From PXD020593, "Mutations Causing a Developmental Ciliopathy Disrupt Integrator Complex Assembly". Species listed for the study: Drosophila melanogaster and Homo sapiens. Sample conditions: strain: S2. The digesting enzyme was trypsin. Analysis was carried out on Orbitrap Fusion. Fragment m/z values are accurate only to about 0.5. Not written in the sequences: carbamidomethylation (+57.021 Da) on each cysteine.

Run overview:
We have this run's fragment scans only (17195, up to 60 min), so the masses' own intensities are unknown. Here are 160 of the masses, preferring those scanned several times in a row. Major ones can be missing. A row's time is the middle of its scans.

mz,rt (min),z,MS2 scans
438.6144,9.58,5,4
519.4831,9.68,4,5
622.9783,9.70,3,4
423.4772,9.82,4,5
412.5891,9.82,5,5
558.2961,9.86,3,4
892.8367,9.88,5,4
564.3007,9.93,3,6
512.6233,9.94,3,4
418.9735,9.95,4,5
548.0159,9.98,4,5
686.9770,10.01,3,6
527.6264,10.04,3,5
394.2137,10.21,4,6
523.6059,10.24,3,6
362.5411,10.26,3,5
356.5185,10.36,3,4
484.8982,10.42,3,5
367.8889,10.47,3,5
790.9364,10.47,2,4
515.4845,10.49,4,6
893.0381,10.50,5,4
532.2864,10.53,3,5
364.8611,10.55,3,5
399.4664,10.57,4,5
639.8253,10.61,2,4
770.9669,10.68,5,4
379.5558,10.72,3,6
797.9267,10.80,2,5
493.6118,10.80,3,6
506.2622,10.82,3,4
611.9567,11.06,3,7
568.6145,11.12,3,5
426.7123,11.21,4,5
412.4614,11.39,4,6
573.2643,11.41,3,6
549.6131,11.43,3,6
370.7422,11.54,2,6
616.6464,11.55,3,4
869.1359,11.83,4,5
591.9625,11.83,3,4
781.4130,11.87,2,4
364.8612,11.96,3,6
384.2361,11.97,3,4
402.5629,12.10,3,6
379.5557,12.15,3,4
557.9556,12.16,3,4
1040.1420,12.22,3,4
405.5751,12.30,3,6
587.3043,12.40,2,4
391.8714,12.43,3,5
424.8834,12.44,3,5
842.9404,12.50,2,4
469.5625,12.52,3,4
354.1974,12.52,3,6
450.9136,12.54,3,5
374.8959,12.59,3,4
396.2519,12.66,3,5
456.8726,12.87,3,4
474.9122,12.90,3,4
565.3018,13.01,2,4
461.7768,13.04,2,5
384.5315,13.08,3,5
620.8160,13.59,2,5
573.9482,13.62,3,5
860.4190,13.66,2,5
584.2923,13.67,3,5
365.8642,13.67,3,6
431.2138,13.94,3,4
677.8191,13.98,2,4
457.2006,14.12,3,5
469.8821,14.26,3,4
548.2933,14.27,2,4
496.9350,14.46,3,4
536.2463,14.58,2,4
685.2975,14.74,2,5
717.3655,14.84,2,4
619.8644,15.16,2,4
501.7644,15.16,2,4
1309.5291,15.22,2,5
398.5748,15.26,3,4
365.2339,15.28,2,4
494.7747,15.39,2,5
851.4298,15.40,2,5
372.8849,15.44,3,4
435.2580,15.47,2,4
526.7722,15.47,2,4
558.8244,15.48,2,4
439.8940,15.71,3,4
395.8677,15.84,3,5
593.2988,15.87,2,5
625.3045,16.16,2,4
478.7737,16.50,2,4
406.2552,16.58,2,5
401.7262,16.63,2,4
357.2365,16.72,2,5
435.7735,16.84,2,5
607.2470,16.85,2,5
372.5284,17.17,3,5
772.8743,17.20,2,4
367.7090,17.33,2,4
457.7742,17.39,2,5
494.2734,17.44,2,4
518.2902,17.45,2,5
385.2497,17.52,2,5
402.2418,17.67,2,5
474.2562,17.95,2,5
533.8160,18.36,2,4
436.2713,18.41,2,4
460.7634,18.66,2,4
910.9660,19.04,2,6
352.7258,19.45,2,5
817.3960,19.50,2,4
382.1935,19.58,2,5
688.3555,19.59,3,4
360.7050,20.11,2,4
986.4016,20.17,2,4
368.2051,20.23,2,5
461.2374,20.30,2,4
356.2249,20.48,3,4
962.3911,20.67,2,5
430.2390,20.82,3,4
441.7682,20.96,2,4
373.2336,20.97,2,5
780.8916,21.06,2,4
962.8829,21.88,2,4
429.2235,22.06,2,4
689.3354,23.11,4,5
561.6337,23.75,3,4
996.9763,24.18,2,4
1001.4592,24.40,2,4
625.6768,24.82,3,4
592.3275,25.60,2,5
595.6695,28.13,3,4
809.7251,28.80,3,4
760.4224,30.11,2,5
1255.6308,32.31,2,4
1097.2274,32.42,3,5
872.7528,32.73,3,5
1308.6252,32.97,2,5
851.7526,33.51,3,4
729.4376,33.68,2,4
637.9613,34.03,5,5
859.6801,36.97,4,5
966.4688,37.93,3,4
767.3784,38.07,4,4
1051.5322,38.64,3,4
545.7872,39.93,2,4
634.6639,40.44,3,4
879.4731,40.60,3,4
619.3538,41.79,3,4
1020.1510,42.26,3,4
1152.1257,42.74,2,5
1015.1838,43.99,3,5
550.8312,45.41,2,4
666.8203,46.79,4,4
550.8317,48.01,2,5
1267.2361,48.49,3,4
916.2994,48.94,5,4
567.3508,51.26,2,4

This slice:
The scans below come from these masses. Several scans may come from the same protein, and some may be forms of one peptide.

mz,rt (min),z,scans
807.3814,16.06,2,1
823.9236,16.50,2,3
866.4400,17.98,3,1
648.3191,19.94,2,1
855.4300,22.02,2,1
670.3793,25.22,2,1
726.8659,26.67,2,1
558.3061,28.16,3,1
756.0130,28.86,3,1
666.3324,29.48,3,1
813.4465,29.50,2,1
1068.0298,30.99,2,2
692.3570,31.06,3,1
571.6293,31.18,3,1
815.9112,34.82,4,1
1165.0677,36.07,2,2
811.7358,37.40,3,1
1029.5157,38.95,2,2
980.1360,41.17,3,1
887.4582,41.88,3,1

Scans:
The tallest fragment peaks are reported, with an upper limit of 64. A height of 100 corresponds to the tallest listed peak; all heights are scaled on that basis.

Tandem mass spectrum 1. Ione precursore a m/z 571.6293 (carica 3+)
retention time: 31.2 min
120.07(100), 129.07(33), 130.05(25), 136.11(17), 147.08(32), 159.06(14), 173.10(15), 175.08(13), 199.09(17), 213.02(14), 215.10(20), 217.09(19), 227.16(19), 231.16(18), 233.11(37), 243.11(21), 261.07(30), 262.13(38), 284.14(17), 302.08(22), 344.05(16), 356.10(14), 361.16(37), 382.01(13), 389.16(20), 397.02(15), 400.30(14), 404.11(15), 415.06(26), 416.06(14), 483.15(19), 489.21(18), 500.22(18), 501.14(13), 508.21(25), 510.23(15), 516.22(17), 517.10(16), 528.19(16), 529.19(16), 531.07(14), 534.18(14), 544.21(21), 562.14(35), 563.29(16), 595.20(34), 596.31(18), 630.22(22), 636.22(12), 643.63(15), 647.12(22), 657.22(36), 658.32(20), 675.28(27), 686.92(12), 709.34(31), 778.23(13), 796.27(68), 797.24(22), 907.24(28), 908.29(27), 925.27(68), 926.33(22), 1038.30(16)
Possible identities:
#1 LFATELLESNSFVDK, near certain
Source protein: FI23914p1 (HIPP1, Q9VPB0)
Fragment assignments: 147.08 = y1 | 262.13 = y2 | 361.16 = y3 | 508.21 = y4 | 595.20 = y5 | 709.34 = y6 | 796.27 = y7 | 925.27 = y8 | 261.07 = b2 | 562.14 = b5 | 675.28 = b6 | 129.07 = y1-H2O | 243.11 = b2-H2O | 544.21 = b5-H2O | 657.22 = b6-H2O | 233.11 = a2 | 534.18 = a5 | 120.07 = Imm-F | 563.29 = b5 M+1 | 596.31 = y5 M+1 | 658.32 = b6-H2O M+1 | 797.24 = y7 M+1 | 926.33 = y8 M+1

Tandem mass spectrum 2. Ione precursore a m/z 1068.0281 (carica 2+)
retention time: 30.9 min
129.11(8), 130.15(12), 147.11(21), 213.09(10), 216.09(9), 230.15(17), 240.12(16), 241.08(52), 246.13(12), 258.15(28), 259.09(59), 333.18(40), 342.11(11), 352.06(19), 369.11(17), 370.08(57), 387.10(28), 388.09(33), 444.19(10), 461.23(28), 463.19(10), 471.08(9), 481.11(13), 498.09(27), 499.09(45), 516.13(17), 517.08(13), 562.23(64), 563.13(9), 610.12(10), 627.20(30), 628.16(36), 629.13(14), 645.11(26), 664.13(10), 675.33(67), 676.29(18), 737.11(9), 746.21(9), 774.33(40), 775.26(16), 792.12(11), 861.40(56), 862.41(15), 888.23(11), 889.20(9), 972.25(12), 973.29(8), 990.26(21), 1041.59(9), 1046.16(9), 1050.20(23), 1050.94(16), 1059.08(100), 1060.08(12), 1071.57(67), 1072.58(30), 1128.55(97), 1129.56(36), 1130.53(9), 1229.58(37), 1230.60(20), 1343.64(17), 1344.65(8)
Possible identities:
#1 QEEEEFNTGPLSVLTQSVK, near certain
Source protein: Probable small nuclear ribonucleoprotein Sm D2 (SmD2, Q9VI10)
Fragment assignments: 147.11 = y1 | 246.13 = y2 | 333.18 = y3 | 461.23 = y4 | 562.23 = y5 | 675.33 = y6 | 774.33 = y7 | 861.40 = y8 | 1071.57 = y10 | 1128.55 = y11 | 1229.58 = y12 | 1343.64 = y13 | 258.15 = b2 | 387.10 = b3 | 516.13 = b4 | 645.11 = b5 | 792.12 = b6 | 129.11 = y1-H2O | 444.19 = y4-NH3 | 240.12 = b2-H2O | 241.08 = b2-NH3 | 369.11 = b3-H2O | 370.08 = b3-NH3 | 498.09 = b4-H2O | 499.09 = b4-NH3 | 627.20 = b5-H2O | 628.16 = b5-NH3 | 888.23 = b7-H2O | 990.26 = b8-NH3 | 230.15 = a2 | 1059.08 = prec-H2O++ | 563.13 = y5 M+1 | 629.13 = b5-NH3 M+1 | 676.29 = y6 M+1 | 862.41 = y8 M+1 | 1072.58 = y10 M+1 | 1129.56 = y11 M+1 | 1230.60 = y12 M+1 | 1344.65 = y13 M+1

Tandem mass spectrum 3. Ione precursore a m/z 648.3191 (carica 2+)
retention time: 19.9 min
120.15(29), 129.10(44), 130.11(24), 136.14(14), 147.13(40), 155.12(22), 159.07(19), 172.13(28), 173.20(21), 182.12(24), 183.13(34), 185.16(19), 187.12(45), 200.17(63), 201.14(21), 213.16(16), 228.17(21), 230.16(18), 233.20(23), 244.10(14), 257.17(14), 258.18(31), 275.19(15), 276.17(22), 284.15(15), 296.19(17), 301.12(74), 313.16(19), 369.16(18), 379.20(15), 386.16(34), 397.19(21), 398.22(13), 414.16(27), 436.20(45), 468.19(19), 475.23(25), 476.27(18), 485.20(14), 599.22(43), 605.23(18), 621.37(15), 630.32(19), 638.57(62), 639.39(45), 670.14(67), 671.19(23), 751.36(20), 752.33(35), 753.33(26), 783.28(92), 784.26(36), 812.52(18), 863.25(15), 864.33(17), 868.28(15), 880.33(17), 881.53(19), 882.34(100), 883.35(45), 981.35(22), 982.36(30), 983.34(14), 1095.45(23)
Possible identities:
#1 GENIVLAYCEK, near certain
Source protein: Eukaryotic translation initiation factor 3 subunit M (eIF3m, Q7JVI3)
Fragment assignments: 147.13 = y1 | 276.17 = y2 | 436.20 = y3 | 599.22 = y4 | 670.14 = y5 | 783.28 = y6 | 882.34 = y7 | 187.12 = b2 | 301.12 = b3 | 414.16 = b4 | 129.10 = y1-H2O | 864.33 = y7-H2O | 284.15 = b3-NH3 | 397.19 = b4-NH3 | 159.07 = a2 | 386.16 = a4 | 136.14 = Imm-Y | 671.19 = y5 M+1 | 784.26 = y6 M+1 | 883.35 = y7 M+1

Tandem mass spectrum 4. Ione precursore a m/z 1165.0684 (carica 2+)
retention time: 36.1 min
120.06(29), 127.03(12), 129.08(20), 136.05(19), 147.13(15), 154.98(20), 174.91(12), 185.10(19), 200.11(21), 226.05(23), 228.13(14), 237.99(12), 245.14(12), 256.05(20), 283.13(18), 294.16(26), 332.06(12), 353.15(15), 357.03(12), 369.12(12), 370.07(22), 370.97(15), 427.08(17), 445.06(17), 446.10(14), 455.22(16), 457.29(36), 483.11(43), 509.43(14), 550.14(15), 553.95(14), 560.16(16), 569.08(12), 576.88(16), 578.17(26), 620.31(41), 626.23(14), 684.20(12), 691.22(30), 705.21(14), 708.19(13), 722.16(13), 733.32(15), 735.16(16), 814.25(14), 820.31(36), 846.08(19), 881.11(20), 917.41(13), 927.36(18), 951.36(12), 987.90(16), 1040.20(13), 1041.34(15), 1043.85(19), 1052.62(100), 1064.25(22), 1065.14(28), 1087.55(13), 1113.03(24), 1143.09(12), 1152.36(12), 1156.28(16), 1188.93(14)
Possible identities:
#1 GPAPSANIESDIIDESLYYFK, near certain
Source protein: Actin-related protein 2/3 complex subunit 3 (Arpc3A, Q9VF28)
Fragment assignments: 147.13 = y1 | 294.16 = y2 | 457.29 = y3 | 620.31 = y4 | 733.32 = y5 | 820.31 = y6 | 1064.25 = y8 | 1052.62 = y18++ | 154.98 = b2 | 226.05 = b3 | 708.19 = b8 | 1152.36 = b12 | 129.08 = y1-H2O | 578.17 = b7-NH3 | 691.22 = b8-NH3 | 127.03 = a2 | 1156.28 = prec-H2O++ | 120.06 = Imm-F | 136.05 = Imm-Y

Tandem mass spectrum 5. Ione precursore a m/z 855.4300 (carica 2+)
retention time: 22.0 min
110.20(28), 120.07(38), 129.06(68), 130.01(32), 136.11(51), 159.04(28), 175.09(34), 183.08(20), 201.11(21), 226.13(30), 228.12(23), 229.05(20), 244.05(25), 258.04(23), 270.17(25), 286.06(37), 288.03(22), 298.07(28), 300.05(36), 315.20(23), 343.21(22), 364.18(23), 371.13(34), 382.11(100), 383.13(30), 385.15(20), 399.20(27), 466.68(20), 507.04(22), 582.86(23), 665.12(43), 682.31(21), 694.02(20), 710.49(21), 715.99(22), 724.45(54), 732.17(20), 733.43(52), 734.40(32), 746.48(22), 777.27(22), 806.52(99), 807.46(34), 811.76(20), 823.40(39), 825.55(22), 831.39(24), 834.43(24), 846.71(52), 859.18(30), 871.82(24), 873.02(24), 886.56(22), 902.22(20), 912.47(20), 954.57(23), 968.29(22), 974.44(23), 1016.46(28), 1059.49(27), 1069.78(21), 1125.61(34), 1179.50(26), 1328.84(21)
Possible identities:
#1 IMHPQEDLSLEELR, near certain
Source protein: Bub3 interacting GLEBS and zinc finger domain protein, isoform F (BuGZ, M9PBC6)
Fragment assignments: 175.09 = y1 | 288.03 = y2 | 746.48 = y6 | 859.18 = y7 | 974.44 = y8 | 1328.84 = y11 | 665.12 = y11++ | 733.43 = y12++ | 382.11 = b3 | 582.86 = b10++ | 270.17 = y2-H2O | 399.20 = y3-H2O | 364.18 = b3-H2O | 834.43 = b7-NH3 | 846.71 = prec-H2O++ | 110.20 = Imm-H | 383.13 = b3 M+1

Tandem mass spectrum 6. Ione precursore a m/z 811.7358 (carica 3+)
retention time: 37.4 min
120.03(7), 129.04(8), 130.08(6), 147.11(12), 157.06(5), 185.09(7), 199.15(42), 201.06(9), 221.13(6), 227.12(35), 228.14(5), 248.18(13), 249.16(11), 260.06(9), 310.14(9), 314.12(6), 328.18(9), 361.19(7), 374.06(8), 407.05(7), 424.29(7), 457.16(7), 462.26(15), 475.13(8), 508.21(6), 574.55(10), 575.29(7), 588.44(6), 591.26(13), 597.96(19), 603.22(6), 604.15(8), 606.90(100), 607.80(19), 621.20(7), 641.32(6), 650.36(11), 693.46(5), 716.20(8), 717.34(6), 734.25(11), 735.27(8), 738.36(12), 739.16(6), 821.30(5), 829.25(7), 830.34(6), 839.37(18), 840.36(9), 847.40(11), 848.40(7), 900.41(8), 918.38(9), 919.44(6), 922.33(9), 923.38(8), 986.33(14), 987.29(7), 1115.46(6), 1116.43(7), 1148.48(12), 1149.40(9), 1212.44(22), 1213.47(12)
Possible identities:
#1 LLTFMQLAESSPEM[+15.9949]TFETLTK, near certain
Source protein: Eukaryotic translation initiation factor 3 subunit M (eIF3m, Q7JVI3)
Fragment assignments: 147.11 = y1 | 248.18 = y2 | 361.19 = y3 | 462.26 = y4 | 591.26 = y5 | 738.36 = y6 | 839.37 = y7 | 1115.46 = y9 | 1212.44 = y10 | 606.90 = y10++ | 650.36 = y11++ | 227.12 = b2 | 328.18 = b3 | 475.13 = b4 | 734.25 = b6 | 847.40 = b7 | 918.38 = b8 | 922.33 = b16++ | 129.04 = y1-H2O | 821.30 = y7-H2O | 597.96 = y10-H2O++ | 641.32 = y11-H2O++ | 310.14 = b3-H2O | 457.16 = b4-H2O | 900.41 = b8-H2O | 1116.43 = b10-H2O | 199.15 = a2 | 986.33 = y8 or b17++ | 120.03 = Imm-F | 739.16 = y6 M+1 | 840.36 = y7 M+1 | 919.44 = b8 M+1 | 1213.47 = y10 M+1

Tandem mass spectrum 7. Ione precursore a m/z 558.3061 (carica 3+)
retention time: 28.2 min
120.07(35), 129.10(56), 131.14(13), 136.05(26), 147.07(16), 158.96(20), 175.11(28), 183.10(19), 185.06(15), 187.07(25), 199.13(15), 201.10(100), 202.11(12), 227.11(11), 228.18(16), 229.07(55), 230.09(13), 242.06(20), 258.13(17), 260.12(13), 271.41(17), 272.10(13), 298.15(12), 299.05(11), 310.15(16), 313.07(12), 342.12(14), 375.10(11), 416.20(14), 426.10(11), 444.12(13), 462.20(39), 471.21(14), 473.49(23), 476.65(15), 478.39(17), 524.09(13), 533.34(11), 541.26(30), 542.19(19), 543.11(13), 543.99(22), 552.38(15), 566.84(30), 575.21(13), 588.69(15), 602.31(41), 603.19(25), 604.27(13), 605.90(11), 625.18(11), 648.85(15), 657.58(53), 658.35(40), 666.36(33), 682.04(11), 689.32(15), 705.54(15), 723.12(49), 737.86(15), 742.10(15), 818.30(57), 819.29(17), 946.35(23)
Possible identities:
#1 DLLQAWKENLSTVR, near certain
Source protein: Eukaryotic translation initiation factor 3 subunit M (eIF3m, Q7JVI3)
Fragment assignments: 175.11 = y1 | 375.10 = y3 | 462.20 = y4 | 575.21 = y5 | 689.32 = y6 | 818.30 = y7 | 566.84 = y9++ | 602.31 = y10++ | 666.36 = y11++ | 723.12 = y12++ | 229.07 = b2 | 342.12 = b3 | 541.26 = b5 | 201.10 = a2 | 552.38 = prec-H2O+++ | 158.96 = Imm-W | 819.29 = y7 M+1

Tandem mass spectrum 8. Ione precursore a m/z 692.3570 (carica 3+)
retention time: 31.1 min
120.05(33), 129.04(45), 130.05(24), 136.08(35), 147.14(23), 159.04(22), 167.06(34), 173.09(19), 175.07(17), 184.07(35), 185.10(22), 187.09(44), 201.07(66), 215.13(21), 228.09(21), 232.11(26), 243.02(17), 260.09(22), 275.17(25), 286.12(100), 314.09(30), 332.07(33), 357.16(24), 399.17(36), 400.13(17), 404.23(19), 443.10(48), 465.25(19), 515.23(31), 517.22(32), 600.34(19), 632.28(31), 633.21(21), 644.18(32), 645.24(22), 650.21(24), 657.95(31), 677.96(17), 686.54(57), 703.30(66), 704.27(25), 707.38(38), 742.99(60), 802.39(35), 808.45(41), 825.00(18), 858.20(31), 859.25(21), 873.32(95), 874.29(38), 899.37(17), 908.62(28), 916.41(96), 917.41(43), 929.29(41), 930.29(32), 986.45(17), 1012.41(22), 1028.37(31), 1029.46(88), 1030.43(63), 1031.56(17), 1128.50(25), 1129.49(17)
Possible identities:
#1 QMAEMAVDAVLNVADIEKK, near certain
Source protein: T-complex protein 1 subunit epsilon (CCT5, Q7KKI0)
Fragment assignments: 147.14 = y1 | 275.17 = y2 | 404.23 = y3 | 517.22 = y4 | 632.28 = y5 | 703.30 = y6 | 802.39 = y7 | 916.41 = y8 | 1029.46 = y9 | 515.23 = y9++ | 1128.50 = y10 | 600.34 = y11++ | 657.95 = y12++ | 707.38 = y13++ | 742.99 = y14++ | 808.45 = y15++ | 873.32 = y16++ | 908.62 = y17++ | 260.09 = b2 | 129.04 = y1-H2O | 243.02 = b2-NH3 | 314.09 = b3-NH3 | 465.25 = b9-H2O++ | 677.96 = b13-H2O++ | 232.11 = a2 | 899.37 = y8-NH3 or y17-H2O++ | 704.27 = y6 M+1 | 917.41 = y8 M+1 | 1030.43 = y9 M+1 | 1129.49 = y10 M+1

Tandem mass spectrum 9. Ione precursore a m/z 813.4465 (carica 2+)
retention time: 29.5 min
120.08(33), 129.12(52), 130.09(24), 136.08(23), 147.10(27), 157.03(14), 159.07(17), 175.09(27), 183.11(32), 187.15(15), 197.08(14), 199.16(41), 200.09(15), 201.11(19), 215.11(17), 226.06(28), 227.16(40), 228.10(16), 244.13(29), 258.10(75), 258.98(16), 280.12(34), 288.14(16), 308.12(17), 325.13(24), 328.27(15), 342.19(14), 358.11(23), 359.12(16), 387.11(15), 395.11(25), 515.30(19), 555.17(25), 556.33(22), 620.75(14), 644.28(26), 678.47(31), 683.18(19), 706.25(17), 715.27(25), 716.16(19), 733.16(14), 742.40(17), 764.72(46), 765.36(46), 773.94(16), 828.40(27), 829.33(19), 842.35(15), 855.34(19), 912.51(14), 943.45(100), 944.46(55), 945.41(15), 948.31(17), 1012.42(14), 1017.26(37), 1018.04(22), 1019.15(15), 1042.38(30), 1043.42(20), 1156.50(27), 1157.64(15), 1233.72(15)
Possible identities:
#1 LLDQNVDLAENLIR, near certain
Source protein: E3 SUMO-protein ligase NSE2 (cerv, Q9VXT3)
Fragment assignments: 175.09 = y1 | 288.14 = y2 | 515.30 = y4 | 644.28 = y5 | 715.27 = y6 | 828.40 = y7 | 943.45 = y8 | 1042.38 = y9 | 1156.50 = y10 | 227.16 = b2 | 342.19 = b3 | 683.18 = b6 | 157.03 = y1-H2O | 199.16 = a2 | 944.46 = y8 M+1 | 1043.42 = y9 M+1 | 1157.64 = y10 M+1

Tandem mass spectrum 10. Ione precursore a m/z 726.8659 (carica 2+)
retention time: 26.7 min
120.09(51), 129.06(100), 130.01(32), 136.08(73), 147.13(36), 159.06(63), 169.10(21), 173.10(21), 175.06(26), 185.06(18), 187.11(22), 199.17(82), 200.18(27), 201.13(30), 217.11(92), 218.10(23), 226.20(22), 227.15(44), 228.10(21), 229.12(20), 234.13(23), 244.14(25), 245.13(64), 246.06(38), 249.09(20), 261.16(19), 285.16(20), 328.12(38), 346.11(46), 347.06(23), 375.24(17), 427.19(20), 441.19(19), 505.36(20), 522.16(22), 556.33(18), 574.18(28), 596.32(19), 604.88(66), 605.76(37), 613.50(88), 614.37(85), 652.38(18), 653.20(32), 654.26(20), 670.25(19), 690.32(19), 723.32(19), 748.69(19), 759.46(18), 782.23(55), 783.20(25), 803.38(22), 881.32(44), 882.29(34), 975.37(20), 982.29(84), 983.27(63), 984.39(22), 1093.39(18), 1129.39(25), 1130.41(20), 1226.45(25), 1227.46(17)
Possible identities:
#1 LLPFTVEMCQSK, near certain
Source protein: Protein penguin (peng, O61345)
Fragment assignments: 147.13 = y1 | 234.13 = y2 | 522.16 = y4 | 653.20 = y5 | 782.23 = y6 | 881.32 = y7 | 441.19 = y7++ | 982.29 = y8 | 1129.39 = y9 | 1226.45 = y10 | 670.25 = y11++ | 227.15 = b2 | 129.06 = y1-H2O | 556.33 = y9-H2O++ | 199.17 = a2 | 120.09 = Imm-F | 783.20 = y6 M+1 | 983.27 = y8 M+1 | 1130.41 = y9 M+1 | 1227.46 = y10 M+1

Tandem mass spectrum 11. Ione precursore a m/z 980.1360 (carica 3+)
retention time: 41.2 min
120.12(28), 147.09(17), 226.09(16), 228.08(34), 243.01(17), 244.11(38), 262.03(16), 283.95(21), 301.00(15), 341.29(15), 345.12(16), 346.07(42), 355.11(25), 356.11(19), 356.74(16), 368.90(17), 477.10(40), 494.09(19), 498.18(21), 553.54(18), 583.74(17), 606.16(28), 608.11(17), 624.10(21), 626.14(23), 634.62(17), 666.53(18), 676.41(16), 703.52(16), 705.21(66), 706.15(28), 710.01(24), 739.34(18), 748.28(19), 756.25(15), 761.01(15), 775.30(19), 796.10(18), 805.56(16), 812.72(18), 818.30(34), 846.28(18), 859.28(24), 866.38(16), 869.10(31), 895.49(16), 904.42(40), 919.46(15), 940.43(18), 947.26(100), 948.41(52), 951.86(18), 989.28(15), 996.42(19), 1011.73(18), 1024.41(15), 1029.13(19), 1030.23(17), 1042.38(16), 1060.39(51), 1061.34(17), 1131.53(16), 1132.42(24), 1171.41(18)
Possible identities:
#1 LNFFGEDPDKMEALEAAIEIVEMGGGR, very likely
Source protein: Brahma associated protein 170kD (Bap170, A1Z6M0)
Fragment assignments: 346.07 = y4 | 477.10 = y5 | 606.16 = y6 | 705.21 = y7 | 818.30 = y8 | 947.26 = y9 | 1060.39 = y10 | 1131.53 = y11 | 666.53 = y13++ | 228.08 = b2 | 869.10 = b15++ | 904.42 = b16++ | 996.42 = b18++ | 1042.38 = y10-H2O | 895.49 = b16-H2O++ | 120.12 = Imm-F | 706.15 = y7 M+1 | 948.41 = y9 M+1 | 1061.34 = y10 M+1

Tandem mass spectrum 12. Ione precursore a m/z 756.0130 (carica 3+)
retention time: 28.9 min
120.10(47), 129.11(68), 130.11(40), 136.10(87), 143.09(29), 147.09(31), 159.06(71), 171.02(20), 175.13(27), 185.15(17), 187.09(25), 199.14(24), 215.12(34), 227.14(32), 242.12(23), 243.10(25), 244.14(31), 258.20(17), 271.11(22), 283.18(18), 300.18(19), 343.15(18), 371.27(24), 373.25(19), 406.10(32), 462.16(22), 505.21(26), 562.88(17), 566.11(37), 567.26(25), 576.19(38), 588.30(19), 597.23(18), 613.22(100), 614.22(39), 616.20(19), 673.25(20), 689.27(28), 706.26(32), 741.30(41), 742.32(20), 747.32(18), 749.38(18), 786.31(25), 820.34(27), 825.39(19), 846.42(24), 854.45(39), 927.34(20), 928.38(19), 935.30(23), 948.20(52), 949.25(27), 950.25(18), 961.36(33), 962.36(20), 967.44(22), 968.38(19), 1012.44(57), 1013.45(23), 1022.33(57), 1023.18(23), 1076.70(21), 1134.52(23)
Possible identities: none found

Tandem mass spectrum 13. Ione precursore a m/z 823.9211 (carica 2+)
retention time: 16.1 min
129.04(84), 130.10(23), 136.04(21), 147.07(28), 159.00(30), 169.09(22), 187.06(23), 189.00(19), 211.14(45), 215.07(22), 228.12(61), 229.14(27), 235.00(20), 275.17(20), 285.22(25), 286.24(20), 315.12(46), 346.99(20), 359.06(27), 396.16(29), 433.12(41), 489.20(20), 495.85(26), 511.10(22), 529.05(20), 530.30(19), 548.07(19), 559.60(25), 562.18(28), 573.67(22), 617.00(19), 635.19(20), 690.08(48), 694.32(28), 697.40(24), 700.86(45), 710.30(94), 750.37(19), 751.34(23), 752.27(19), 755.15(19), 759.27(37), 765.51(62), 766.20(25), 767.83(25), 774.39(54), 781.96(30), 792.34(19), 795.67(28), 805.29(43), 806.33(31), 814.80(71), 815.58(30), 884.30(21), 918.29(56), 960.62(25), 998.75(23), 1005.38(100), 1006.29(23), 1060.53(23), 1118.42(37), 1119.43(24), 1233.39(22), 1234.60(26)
Possible identities:
#1 VQSVDLSLDKEGNSR, near certain
Source protein: FI21236p1 (rump, Q9VHC7)
Fragment assignments: 433.12 = y4 | 562.18 = y5 | 690.08 = y6 | 805.29 = y7 | 918.29 = y8 | 1005.38 = y9 | 1118.42 = y10 | 1233.39 = y11 | 710.30 = y13++ | 774.39 = y14++ | 228.12 = b2 | 315.12 = b3 | 529.05 = b5 | 359.06 = y3-NH3 | 396.16 = b4-H2O | 511.10 = b5-H2O | 814.80 = prec-H2O++ | 1006.29 = y9 M+1 | 1119.43 = y10 M+1

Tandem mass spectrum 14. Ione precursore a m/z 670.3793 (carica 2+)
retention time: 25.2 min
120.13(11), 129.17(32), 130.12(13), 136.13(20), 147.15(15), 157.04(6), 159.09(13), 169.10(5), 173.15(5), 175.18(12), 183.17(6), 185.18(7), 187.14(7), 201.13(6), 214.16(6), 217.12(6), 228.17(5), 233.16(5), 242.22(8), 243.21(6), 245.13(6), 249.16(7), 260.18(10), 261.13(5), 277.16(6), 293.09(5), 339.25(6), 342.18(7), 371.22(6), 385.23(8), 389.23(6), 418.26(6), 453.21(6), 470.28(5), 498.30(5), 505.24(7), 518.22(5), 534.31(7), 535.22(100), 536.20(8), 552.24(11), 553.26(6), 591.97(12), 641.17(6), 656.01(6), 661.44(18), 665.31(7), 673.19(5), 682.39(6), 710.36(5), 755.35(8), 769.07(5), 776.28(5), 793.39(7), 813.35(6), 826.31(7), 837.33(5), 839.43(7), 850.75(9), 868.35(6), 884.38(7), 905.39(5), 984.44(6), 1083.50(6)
Possible identities:
#1 QQVGNMAILPLR, very likely
#2 GGVLEPEGIVEIK, long shot
Source protein: Actin-related protein 2/3 complex subunit 3 (Arpc3A, Q9VF28)
Fragment assignments (top candidate): 175.18 = y1 | 498.30 = y4 | 682.39 = y6 | 984.44 = y9 | 1083.50 = y10 | 157.04 = y1-H2O | 339.25 = b3-NH3 | 661.44 = prec-H2O++

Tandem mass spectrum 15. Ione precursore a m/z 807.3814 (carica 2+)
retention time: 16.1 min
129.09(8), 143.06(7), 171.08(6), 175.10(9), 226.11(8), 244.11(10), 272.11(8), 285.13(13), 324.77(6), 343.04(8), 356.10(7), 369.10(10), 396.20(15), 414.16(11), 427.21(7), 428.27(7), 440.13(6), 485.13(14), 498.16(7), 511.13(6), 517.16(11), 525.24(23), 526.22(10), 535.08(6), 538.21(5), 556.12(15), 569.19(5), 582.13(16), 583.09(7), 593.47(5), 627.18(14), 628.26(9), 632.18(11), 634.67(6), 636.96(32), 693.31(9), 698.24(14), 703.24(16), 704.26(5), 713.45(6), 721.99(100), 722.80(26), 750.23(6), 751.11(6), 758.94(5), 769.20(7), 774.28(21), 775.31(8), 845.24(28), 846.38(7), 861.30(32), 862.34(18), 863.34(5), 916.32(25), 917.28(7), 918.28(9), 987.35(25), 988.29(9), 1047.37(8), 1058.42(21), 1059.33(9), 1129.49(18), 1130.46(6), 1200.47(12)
Possible identities:
#1 EAAAAAAAAAAAADNNNR, near certain
Source protein: Chronophage, isoform K (Cph, A0A499JF18)
Fragment assignments: 175.10 = y1 | 517.16 = y4 | 632.18 = y5 | 703.24 = y6 | 774.28 = y7 | 845.24 = y8 | 916.32 = y9 | 987.35 = y10 | 1058.42 = y11 | 1129.49 = y12 | 1200.47 = y13 | 272.11 = b3 | 343.04 = b4 | 414.16 = b5 | 485.13 = b6 | 556.12 = b7 | 627.18 = b8 | 698.24 = b9 | 769.20 = b10 | 396.20 = b5-H2O | 538.21 = b7-H2O | 244.11 = a3 | 704.26 = y6 M+1 | 775.31 = y7 M+1 | 846.38 = y8 M+1 | 917.28 = y9 M+1 | 988.29 = y10 M+1 | 1059.33 = y11 M+1 | 1130.46 = y12 M+1

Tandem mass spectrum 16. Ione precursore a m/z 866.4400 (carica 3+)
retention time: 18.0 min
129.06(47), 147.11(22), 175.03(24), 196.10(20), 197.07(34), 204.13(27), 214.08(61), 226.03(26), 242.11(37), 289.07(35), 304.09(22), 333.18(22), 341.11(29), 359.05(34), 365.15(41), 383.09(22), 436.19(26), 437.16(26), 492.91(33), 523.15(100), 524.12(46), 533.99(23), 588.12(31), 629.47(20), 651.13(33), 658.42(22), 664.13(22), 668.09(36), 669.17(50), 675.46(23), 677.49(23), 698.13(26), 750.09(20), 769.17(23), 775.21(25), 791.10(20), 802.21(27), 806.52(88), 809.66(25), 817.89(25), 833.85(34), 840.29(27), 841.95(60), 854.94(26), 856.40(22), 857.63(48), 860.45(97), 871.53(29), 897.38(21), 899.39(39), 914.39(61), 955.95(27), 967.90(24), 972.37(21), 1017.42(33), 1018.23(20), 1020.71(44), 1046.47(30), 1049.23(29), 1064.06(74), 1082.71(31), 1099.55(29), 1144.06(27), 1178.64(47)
Possible identities:
#1 QIASASEIDAPQDTQKPTENNIVK, very likely
Source protein: RE33981p (anon-EST:Posey268, Q9W5T4)
Fragment assignments: 147.11 = y1 | 359.05 = y3 | 914.39 = y8 | 806.52 = y14++ | 841.95 = y15++ | 899.39 = y16++ | 955.95 = y17++ | 1020.71 = y18++ | 1064.06 = y19++ | 1099.55 = y20++ | 1178.64 = y22++ | 242.11 = b2 | 664.13 = b13++ | 129.06 = y1-H2O | 341.11 = y3-H2O | 383.09 = b4-NH3 | 214.08 = a2 | 897.38 = b9-H2O or y8-NH3 | 860.45 = prec-H2O+++

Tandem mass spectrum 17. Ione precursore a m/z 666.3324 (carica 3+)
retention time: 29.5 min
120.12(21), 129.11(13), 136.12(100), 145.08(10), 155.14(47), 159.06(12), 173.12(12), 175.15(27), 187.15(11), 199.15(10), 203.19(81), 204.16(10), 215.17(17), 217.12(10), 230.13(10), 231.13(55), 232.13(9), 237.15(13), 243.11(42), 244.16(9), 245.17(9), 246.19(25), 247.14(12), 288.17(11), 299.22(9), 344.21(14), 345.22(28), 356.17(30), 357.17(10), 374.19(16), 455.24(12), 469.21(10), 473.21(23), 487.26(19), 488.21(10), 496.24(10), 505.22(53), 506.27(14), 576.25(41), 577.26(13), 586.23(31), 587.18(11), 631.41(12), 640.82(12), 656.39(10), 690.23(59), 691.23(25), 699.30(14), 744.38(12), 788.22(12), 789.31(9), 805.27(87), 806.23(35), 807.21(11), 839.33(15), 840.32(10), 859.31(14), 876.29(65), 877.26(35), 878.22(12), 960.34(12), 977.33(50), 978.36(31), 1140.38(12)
Possible identities:
#1 VMIELLGTYTADNACVAR, near certain
Source protein: Eukaryotic translation initiation factor 3 subunit M (eIF3m, Q7JVI3)
Fragment assignments: 175.15 = y1 | 246.19 = y2 | 345.22 = y3 | 505.22 = y4 | 576.25 = y5 | 690.23 = y6 | 805.27 = y7 | 876.29 = y8 | 977.33 = y9 | 1140.38 = y10 | 231.13 = b2 | 344.21 = b3 | 473.21 = b4 | 586.23 = b5 | 699.30 = b6 | 487.26 = y4-H2O | 788.22 = y7-NH3 | 859.31 = y8-NH3 | 455.24 = b4-H2O | 203.19 = a2 | 136.12 = Imm-Y | 506.27 = y4 M+1 | 577.26 = y5 M+1 | 587.18 = b5 M+1 | 691.23 = y6 M+1 | 806.23 = y7 M+1 | 877.26 = y8 M+1 | 978.36 = y9 M+1

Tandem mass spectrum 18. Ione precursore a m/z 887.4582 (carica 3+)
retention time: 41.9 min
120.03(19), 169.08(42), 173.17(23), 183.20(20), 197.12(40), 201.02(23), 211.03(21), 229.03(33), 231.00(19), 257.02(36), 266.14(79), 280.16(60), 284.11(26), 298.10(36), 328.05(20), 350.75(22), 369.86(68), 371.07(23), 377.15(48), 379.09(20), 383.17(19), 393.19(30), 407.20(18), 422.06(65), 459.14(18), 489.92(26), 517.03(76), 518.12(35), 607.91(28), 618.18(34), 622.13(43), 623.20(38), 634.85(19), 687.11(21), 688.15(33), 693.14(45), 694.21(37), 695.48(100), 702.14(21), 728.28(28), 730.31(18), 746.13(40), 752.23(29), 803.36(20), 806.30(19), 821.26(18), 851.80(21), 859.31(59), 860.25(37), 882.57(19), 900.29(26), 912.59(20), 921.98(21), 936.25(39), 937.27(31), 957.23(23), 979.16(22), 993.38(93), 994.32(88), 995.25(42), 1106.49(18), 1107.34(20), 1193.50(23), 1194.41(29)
Possible identities: no confident match

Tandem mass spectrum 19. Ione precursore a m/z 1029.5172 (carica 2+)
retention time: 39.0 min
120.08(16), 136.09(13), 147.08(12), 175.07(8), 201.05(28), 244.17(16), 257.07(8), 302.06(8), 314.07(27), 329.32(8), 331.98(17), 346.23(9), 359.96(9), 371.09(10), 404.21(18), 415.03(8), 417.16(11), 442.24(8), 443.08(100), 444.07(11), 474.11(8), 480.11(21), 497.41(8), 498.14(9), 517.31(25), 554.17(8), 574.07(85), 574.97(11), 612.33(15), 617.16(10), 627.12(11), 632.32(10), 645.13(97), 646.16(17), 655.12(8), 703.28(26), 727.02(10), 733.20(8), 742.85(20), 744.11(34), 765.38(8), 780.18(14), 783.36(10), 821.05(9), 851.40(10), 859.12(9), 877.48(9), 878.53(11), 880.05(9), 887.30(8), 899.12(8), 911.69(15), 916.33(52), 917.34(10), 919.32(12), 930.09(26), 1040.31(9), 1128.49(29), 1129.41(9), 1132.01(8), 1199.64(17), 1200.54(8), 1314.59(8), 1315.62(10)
Against scan 8, this peptide measures about 17.03 Da lighter. Recurring here: that scan's y1, y3, y4, y5, y6, y8, y10 and y14++.
Possible identities:
#1 [-17.0265]-QMAEMAVDAVLNVADIEKK, near certain
Source protein: T-complex protein 1 subunit epsilon (CCT5, Q7KKI0)
Fragment assignments: 147.08 = y1 | 404.21 = y3 | 517.31 = y4 | 632.32 = y5 | 703.28 = y6 | 916.33 = y8 | 1128.49 = y10 | 1199.64 = y11 | 1314.59 = y12 | 742.85 = y14++ | 314.07 = b3 | 443.08 = b4 | 574.07 = b5 | 645.13 = b6 | 744.11 = b7 | 859.12 = b8 | 930.09 = b9 | 257.07 = y2-H2O | 627.12 = b6-H2O | 727.02 = b7-NH3 | 415.03 = a4 | 617.16 = a6 | 444.07 = b4 M+1 | 574.97 = b5 M+1 | 646.16 = b6 M+1 | 917.34 = y8 M+1 | 1129.41 = y10 M+1 | 1200.54 = y11 M+1

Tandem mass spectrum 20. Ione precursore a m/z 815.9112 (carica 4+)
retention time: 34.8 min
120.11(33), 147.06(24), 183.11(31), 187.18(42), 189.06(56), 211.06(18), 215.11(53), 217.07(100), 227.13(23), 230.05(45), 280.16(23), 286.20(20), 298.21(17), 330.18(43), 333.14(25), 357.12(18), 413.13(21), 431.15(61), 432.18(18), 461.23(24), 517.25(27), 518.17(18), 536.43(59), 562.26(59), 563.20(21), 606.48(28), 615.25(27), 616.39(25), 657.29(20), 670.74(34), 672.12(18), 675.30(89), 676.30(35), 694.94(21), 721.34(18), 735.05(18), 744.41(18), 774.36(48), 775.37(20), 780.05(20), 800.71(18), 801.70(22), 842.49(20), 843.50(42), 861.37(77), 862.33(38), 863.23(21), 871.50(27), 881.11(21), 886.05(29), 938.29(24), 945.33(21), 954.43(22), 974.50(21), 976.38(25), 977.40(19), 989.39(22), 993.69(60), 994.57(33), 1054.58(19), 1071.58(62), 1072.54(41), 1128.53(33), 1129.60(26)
Compared with scan 2, this peptide measures about 1125.57 Da heavier. Shared peaks include that scan's y3, y4, y5, y6, y7, y8, y10 and y11.
Possible identities:
#1 SELTPEELARQEEEEFNTGPLSVLTQSVK, near certain
Source protein: Probable small nuclear ribonucleoprotein Sm D2 (SmD2, Q9VI10)
Fragment assignments: 147.06 = y1 | 333.14 = y3 | 461.23 = y4 | 562.26 = y5 | 675.30 = y6 | 774.36 = y7 | 861.37 = y8 | 974.50 = y9 | 1071.58 = y10 | 536.43 = y10++ | 1128.53 = y11 | 217.07 = b2 | 330.18 = b3 | 431.15 = b4 | 657.29 = b6 | 886.05 = b15++ | 1054.58 = y10-NH3 | 413.13 = b4-H2O | 189.06 = a2 | 120.11 = Imm-F | 432.18 = b4 M+1 | 563.20 = y5 M+1 | 676.30 = y6 M+1 | 775.37 = y7 M+1 | 862.33 = y8 M+1 | 1072.54 = y10 M+1 | 1129.60 = y11 M+1

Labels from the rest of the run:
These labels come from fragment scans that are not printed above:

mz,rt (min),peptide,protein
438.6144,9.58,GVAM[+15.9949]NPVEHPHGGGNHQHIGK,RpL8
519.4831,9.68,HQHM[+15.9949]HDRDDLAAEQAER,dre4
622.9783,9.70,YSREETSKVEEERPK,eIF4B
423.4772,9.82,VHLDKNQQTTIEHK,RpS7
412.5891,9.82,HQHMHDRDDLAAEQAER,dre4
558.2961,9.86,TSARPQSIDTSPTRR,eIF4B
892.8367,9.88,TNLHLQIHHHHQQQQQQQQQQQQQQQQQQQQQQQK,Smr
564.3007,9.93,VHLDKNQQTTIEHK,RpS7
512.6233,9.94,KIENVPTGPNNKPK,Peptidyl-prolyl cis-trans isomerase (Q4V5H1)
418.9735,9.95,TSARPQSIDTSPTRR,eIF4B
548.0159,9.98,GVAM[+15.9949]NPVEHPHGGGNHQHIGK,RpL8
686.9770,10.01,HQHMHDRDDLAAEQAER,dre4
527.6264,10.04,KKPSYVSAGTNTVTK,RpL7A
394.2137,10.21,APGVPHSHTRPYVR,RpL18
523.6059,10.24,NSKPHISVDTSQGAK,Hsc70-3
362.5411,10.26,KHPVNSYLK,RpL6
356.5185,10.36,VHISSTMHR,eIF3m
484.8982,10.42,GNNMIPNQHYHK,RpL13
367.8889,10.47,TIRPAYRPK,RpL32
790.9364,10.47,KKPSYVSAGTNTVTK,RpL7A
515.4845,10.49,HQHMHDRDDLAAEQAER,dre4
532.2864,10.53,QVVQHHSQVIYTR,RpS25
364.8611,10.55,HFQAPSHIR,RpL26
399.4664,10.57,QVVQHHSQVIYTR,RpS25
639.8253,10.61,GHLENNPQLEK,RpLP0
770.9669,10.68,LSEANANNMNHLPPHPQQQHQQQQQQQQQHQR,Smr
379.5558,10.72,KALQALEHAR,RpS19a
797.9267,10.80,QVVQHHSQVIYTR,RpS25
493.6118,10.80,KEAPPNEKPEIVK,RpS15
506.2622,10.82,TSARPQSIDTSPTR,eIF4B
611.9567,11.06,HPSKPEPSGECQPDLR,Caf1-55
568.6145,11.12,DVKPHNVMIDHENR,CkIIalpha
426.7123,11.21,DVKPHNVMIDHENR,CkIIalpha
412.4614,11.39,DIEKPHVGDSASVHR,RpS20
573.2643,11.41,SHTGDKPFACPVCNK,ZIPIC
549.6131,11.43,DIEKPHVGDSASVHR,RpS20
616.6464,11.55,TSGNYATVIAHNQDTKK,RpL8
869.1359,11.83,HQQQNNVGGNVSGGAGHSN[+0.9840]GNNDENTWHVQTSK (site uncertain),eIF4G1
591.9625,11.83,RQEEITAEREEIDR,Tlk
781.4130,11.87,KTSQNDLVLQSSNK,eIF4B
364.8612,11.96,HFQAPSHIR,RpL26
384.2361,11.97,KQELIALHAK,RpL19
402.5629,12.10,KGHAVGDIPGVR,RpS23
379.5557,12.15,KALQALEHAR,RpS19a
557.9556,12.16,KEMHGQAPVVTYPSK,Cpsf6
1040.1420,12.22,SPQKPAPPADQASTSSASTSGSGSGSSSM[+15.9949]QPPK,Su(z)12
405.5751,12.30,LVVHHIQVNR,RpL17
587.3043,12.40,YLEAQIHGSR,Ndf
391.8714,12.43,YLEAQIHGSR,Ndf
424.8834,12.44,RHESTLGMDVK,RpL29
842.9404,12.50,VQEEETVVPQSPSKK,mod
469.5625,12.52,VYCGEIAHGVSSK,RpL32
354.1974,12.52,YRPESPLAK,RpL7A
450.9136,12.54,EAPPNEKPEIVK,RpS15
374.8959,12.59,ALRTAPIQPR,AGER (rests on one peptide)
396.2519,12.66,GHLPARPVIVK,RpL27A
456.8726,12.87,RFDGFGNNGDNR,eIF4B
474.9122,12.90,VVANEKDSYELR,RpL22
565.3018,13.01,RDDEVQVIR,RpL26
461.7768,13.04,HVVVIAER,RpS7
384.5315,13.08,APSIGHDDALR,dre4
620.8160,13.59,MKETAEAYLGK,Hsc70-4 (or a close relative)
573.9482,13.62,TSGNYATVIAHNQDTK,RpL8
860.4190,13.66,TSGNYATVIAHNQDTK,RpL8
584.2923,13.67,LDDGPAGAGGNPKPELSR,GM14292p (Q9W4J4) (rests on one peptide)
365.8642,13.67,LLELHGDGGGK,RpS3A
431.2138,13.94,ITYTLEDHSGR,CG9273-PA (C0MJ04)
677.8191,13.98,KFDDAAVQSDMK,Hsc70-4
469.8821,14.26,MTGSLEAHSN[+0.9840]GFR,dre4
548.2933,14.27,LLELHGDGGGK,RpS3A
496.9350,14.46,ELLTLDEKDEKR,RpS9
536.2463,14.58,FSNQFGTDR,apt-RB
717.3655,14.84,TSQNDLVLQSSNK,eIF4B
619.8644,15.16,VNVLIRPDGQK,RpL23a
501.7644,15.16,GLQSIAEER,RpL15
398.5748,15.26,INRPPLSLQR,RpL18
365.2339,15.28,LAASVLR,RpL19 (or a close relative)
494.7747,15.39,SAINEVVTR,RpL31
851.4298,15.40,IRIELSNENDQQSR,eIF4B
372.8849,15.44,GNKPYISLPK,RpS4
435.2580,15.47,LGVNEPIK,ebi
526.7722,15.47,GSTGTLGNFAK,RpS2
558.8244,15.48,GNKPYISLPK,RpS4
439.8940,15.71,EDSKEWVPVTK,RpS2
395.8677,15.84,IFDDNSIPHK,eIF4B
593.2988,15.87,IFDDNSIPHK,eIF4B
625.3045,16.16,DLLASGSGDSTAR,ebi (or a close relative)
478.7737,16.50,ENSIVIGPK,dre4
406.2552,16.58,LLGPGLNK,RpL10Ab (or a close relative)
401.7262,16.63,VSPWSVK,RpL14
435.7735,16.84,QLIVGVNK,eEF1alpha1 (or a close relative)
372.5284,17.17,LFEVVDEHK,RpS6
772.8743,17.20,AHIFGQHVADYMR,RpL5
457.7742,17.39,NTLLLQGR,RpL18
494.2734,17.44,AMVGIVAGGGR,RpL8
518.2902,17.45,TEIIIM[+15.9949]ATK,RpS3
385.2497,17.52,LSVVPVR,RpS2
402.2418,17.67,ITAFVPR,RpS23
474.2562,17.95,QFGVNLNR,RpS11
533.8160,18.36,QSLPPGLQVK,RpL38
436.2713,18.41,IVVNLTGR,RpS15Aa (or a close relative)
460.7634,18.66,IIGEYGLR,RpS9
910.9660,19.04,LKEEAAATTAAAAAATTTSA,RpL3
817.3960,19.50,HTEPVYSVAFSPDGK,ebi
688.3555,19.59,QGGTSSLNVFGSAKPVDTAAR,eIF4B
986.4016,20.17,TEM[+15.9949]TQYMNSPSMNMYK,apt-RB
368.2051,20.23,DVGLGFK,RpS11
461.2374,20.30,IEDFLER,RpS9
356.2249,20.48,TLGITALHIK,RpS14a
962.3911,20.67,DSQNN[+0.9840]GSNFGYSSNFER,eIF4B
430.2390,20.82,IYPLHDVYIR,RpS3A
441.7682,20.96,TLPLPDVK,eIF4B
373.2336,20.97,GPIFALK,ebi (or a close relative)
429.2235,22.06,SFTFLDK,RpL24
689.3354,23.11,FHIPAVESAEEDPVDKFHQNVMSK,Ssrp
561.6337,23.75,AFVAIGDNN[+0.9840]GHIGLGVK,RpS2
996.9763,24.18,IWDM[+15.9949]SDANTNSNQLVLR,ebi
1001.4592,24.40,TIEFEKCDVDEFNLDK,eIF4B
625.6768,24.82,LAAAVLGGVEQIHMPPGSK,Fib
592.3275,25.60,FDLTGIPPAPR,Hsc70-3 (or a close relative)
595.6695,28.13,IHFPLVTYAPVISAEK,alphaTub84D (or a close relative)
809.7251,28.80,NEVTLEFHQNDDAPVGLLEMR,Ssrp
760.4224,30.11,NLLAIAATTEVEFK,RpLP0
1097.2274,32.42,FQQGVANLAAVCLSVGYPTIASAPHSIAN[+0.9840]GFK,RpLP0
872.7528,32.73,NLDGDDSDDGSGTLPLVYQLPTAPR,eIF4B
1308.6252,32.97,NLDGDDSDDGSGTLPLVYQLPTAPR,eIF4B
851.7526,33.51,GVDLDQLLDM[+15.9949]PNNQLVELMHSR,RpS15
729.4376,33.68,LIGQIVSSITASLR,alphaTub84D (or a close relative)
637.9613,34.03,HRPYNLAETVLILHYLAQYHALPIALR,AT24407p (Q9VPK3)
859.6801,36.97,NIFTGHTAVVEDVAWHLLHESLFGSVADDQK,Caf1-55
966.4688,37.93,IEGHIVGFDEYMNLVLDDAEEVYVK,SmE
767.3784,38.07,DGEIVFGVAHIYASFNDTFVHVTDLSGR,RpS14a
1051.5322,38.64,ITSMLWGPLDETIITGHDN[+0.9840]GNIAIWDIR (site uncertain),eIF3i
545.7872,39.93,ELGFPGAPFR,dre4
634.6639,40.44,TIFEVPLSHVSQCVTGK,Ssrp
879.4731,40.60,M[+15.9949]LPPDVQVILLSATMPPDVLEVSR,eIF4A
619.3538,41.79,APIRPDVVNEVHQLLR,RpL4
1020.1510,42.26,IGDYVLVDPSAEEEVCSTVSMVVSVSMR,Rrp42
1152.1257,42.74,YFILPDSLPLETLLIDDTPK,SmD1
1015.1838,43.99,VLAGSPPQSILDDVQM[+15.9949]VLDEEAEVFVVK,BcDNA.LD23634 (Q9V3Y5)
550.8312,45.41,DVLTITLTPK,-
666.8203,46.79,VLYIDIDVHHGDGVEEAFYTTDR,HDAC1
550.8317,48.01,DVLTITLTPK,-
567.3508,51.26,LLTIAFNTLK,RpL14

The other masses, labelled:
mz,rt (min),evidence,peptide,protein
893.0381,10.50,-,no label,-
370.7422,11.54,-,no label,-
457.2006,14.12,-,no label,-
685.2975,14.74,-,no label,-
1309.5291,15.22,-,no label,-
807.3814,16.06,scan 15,EAAAAAAAAAAAADNNNR,Cph
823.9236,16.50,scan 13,VQSVDLSLDKEGNSR,rump
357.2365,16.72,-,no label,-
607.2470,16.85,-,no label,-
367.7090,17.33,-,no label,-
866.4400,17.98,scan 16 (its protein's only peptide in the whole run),QIASASEIDAPQDTQKPTENNIVK,anon-EST:Posey268 (rests on one peptide)
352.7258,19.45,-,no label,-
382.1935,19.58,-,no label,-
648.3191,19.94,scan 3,GENIVLAYCEK,eIF3m
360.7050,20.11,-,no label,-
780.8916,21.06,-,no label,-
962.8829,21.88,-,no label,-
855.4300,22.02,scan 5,IMHPQEDLSLEELR,BuGZ
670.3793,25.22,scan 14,QQVGNMAILPLR,Arpc3A
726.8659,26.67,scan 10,LLPFTVEMCQSK,peng
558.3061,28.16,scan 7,DLLQAWKENLSTVR,eIF3m
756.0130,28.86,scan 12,no label,-
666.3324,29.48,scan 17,VMIELLGTYTADNACVAR,eIF3m
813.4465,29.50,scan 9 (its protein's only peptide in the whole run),LLDQNVDLAENLIR,cerv (rests on one peptide)
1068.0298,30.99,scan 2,QEEEEFNTGPLSVLTQSVK,SmD2
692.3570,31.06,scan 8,QMAEMAVDAVLNVADIEKK,CCT5
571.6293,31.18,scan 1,LFATELLESNSFVDK,HIPP1
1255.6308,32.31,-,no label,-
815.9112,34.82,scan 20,SELTPEELARQEEEEFNTGPLSVLTQSVK,SmD2
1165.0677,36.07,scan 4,GPAPSANIESDIIDESLYYFK,Arpc3A
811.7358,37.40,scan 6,LLTFMQLAESSPEM[+15.9949]TFETLTK,eIF3m
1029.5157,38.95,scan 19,[-17.0265]-QMAEMAVDAVLNVADIEKK,CCT5
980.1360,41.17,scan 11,LNFFGEDPDKMEALEAAIEIVEMGGGR,Bap170
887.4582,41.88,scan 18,no label,-
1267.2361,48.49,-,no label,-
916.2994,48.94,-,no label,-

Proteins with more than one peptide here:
- Scans 2 and 20: 2 peptides of Probable small nuclear ribonucleoprotein Sm D2 (SmD2, Q9VI10). These scans cover residues 8-36 of its 119 residues.
- Scans 3, 6, 7 and 17: 4 peptides of Eukaryotic translation initiation factor 3 subunit M (eIF3m, Q7JVI3). These scans cover residues 81-91, 185-202, 280-300 and 353-366 of its 387 residues.
- Scans 4 and 14: 2 peptides of Actin-related protein 2/3 complex subunit 3 (Arpc3A, Q9VF28). These scans cover residues 13-24 and 29-49 of its 177 residues.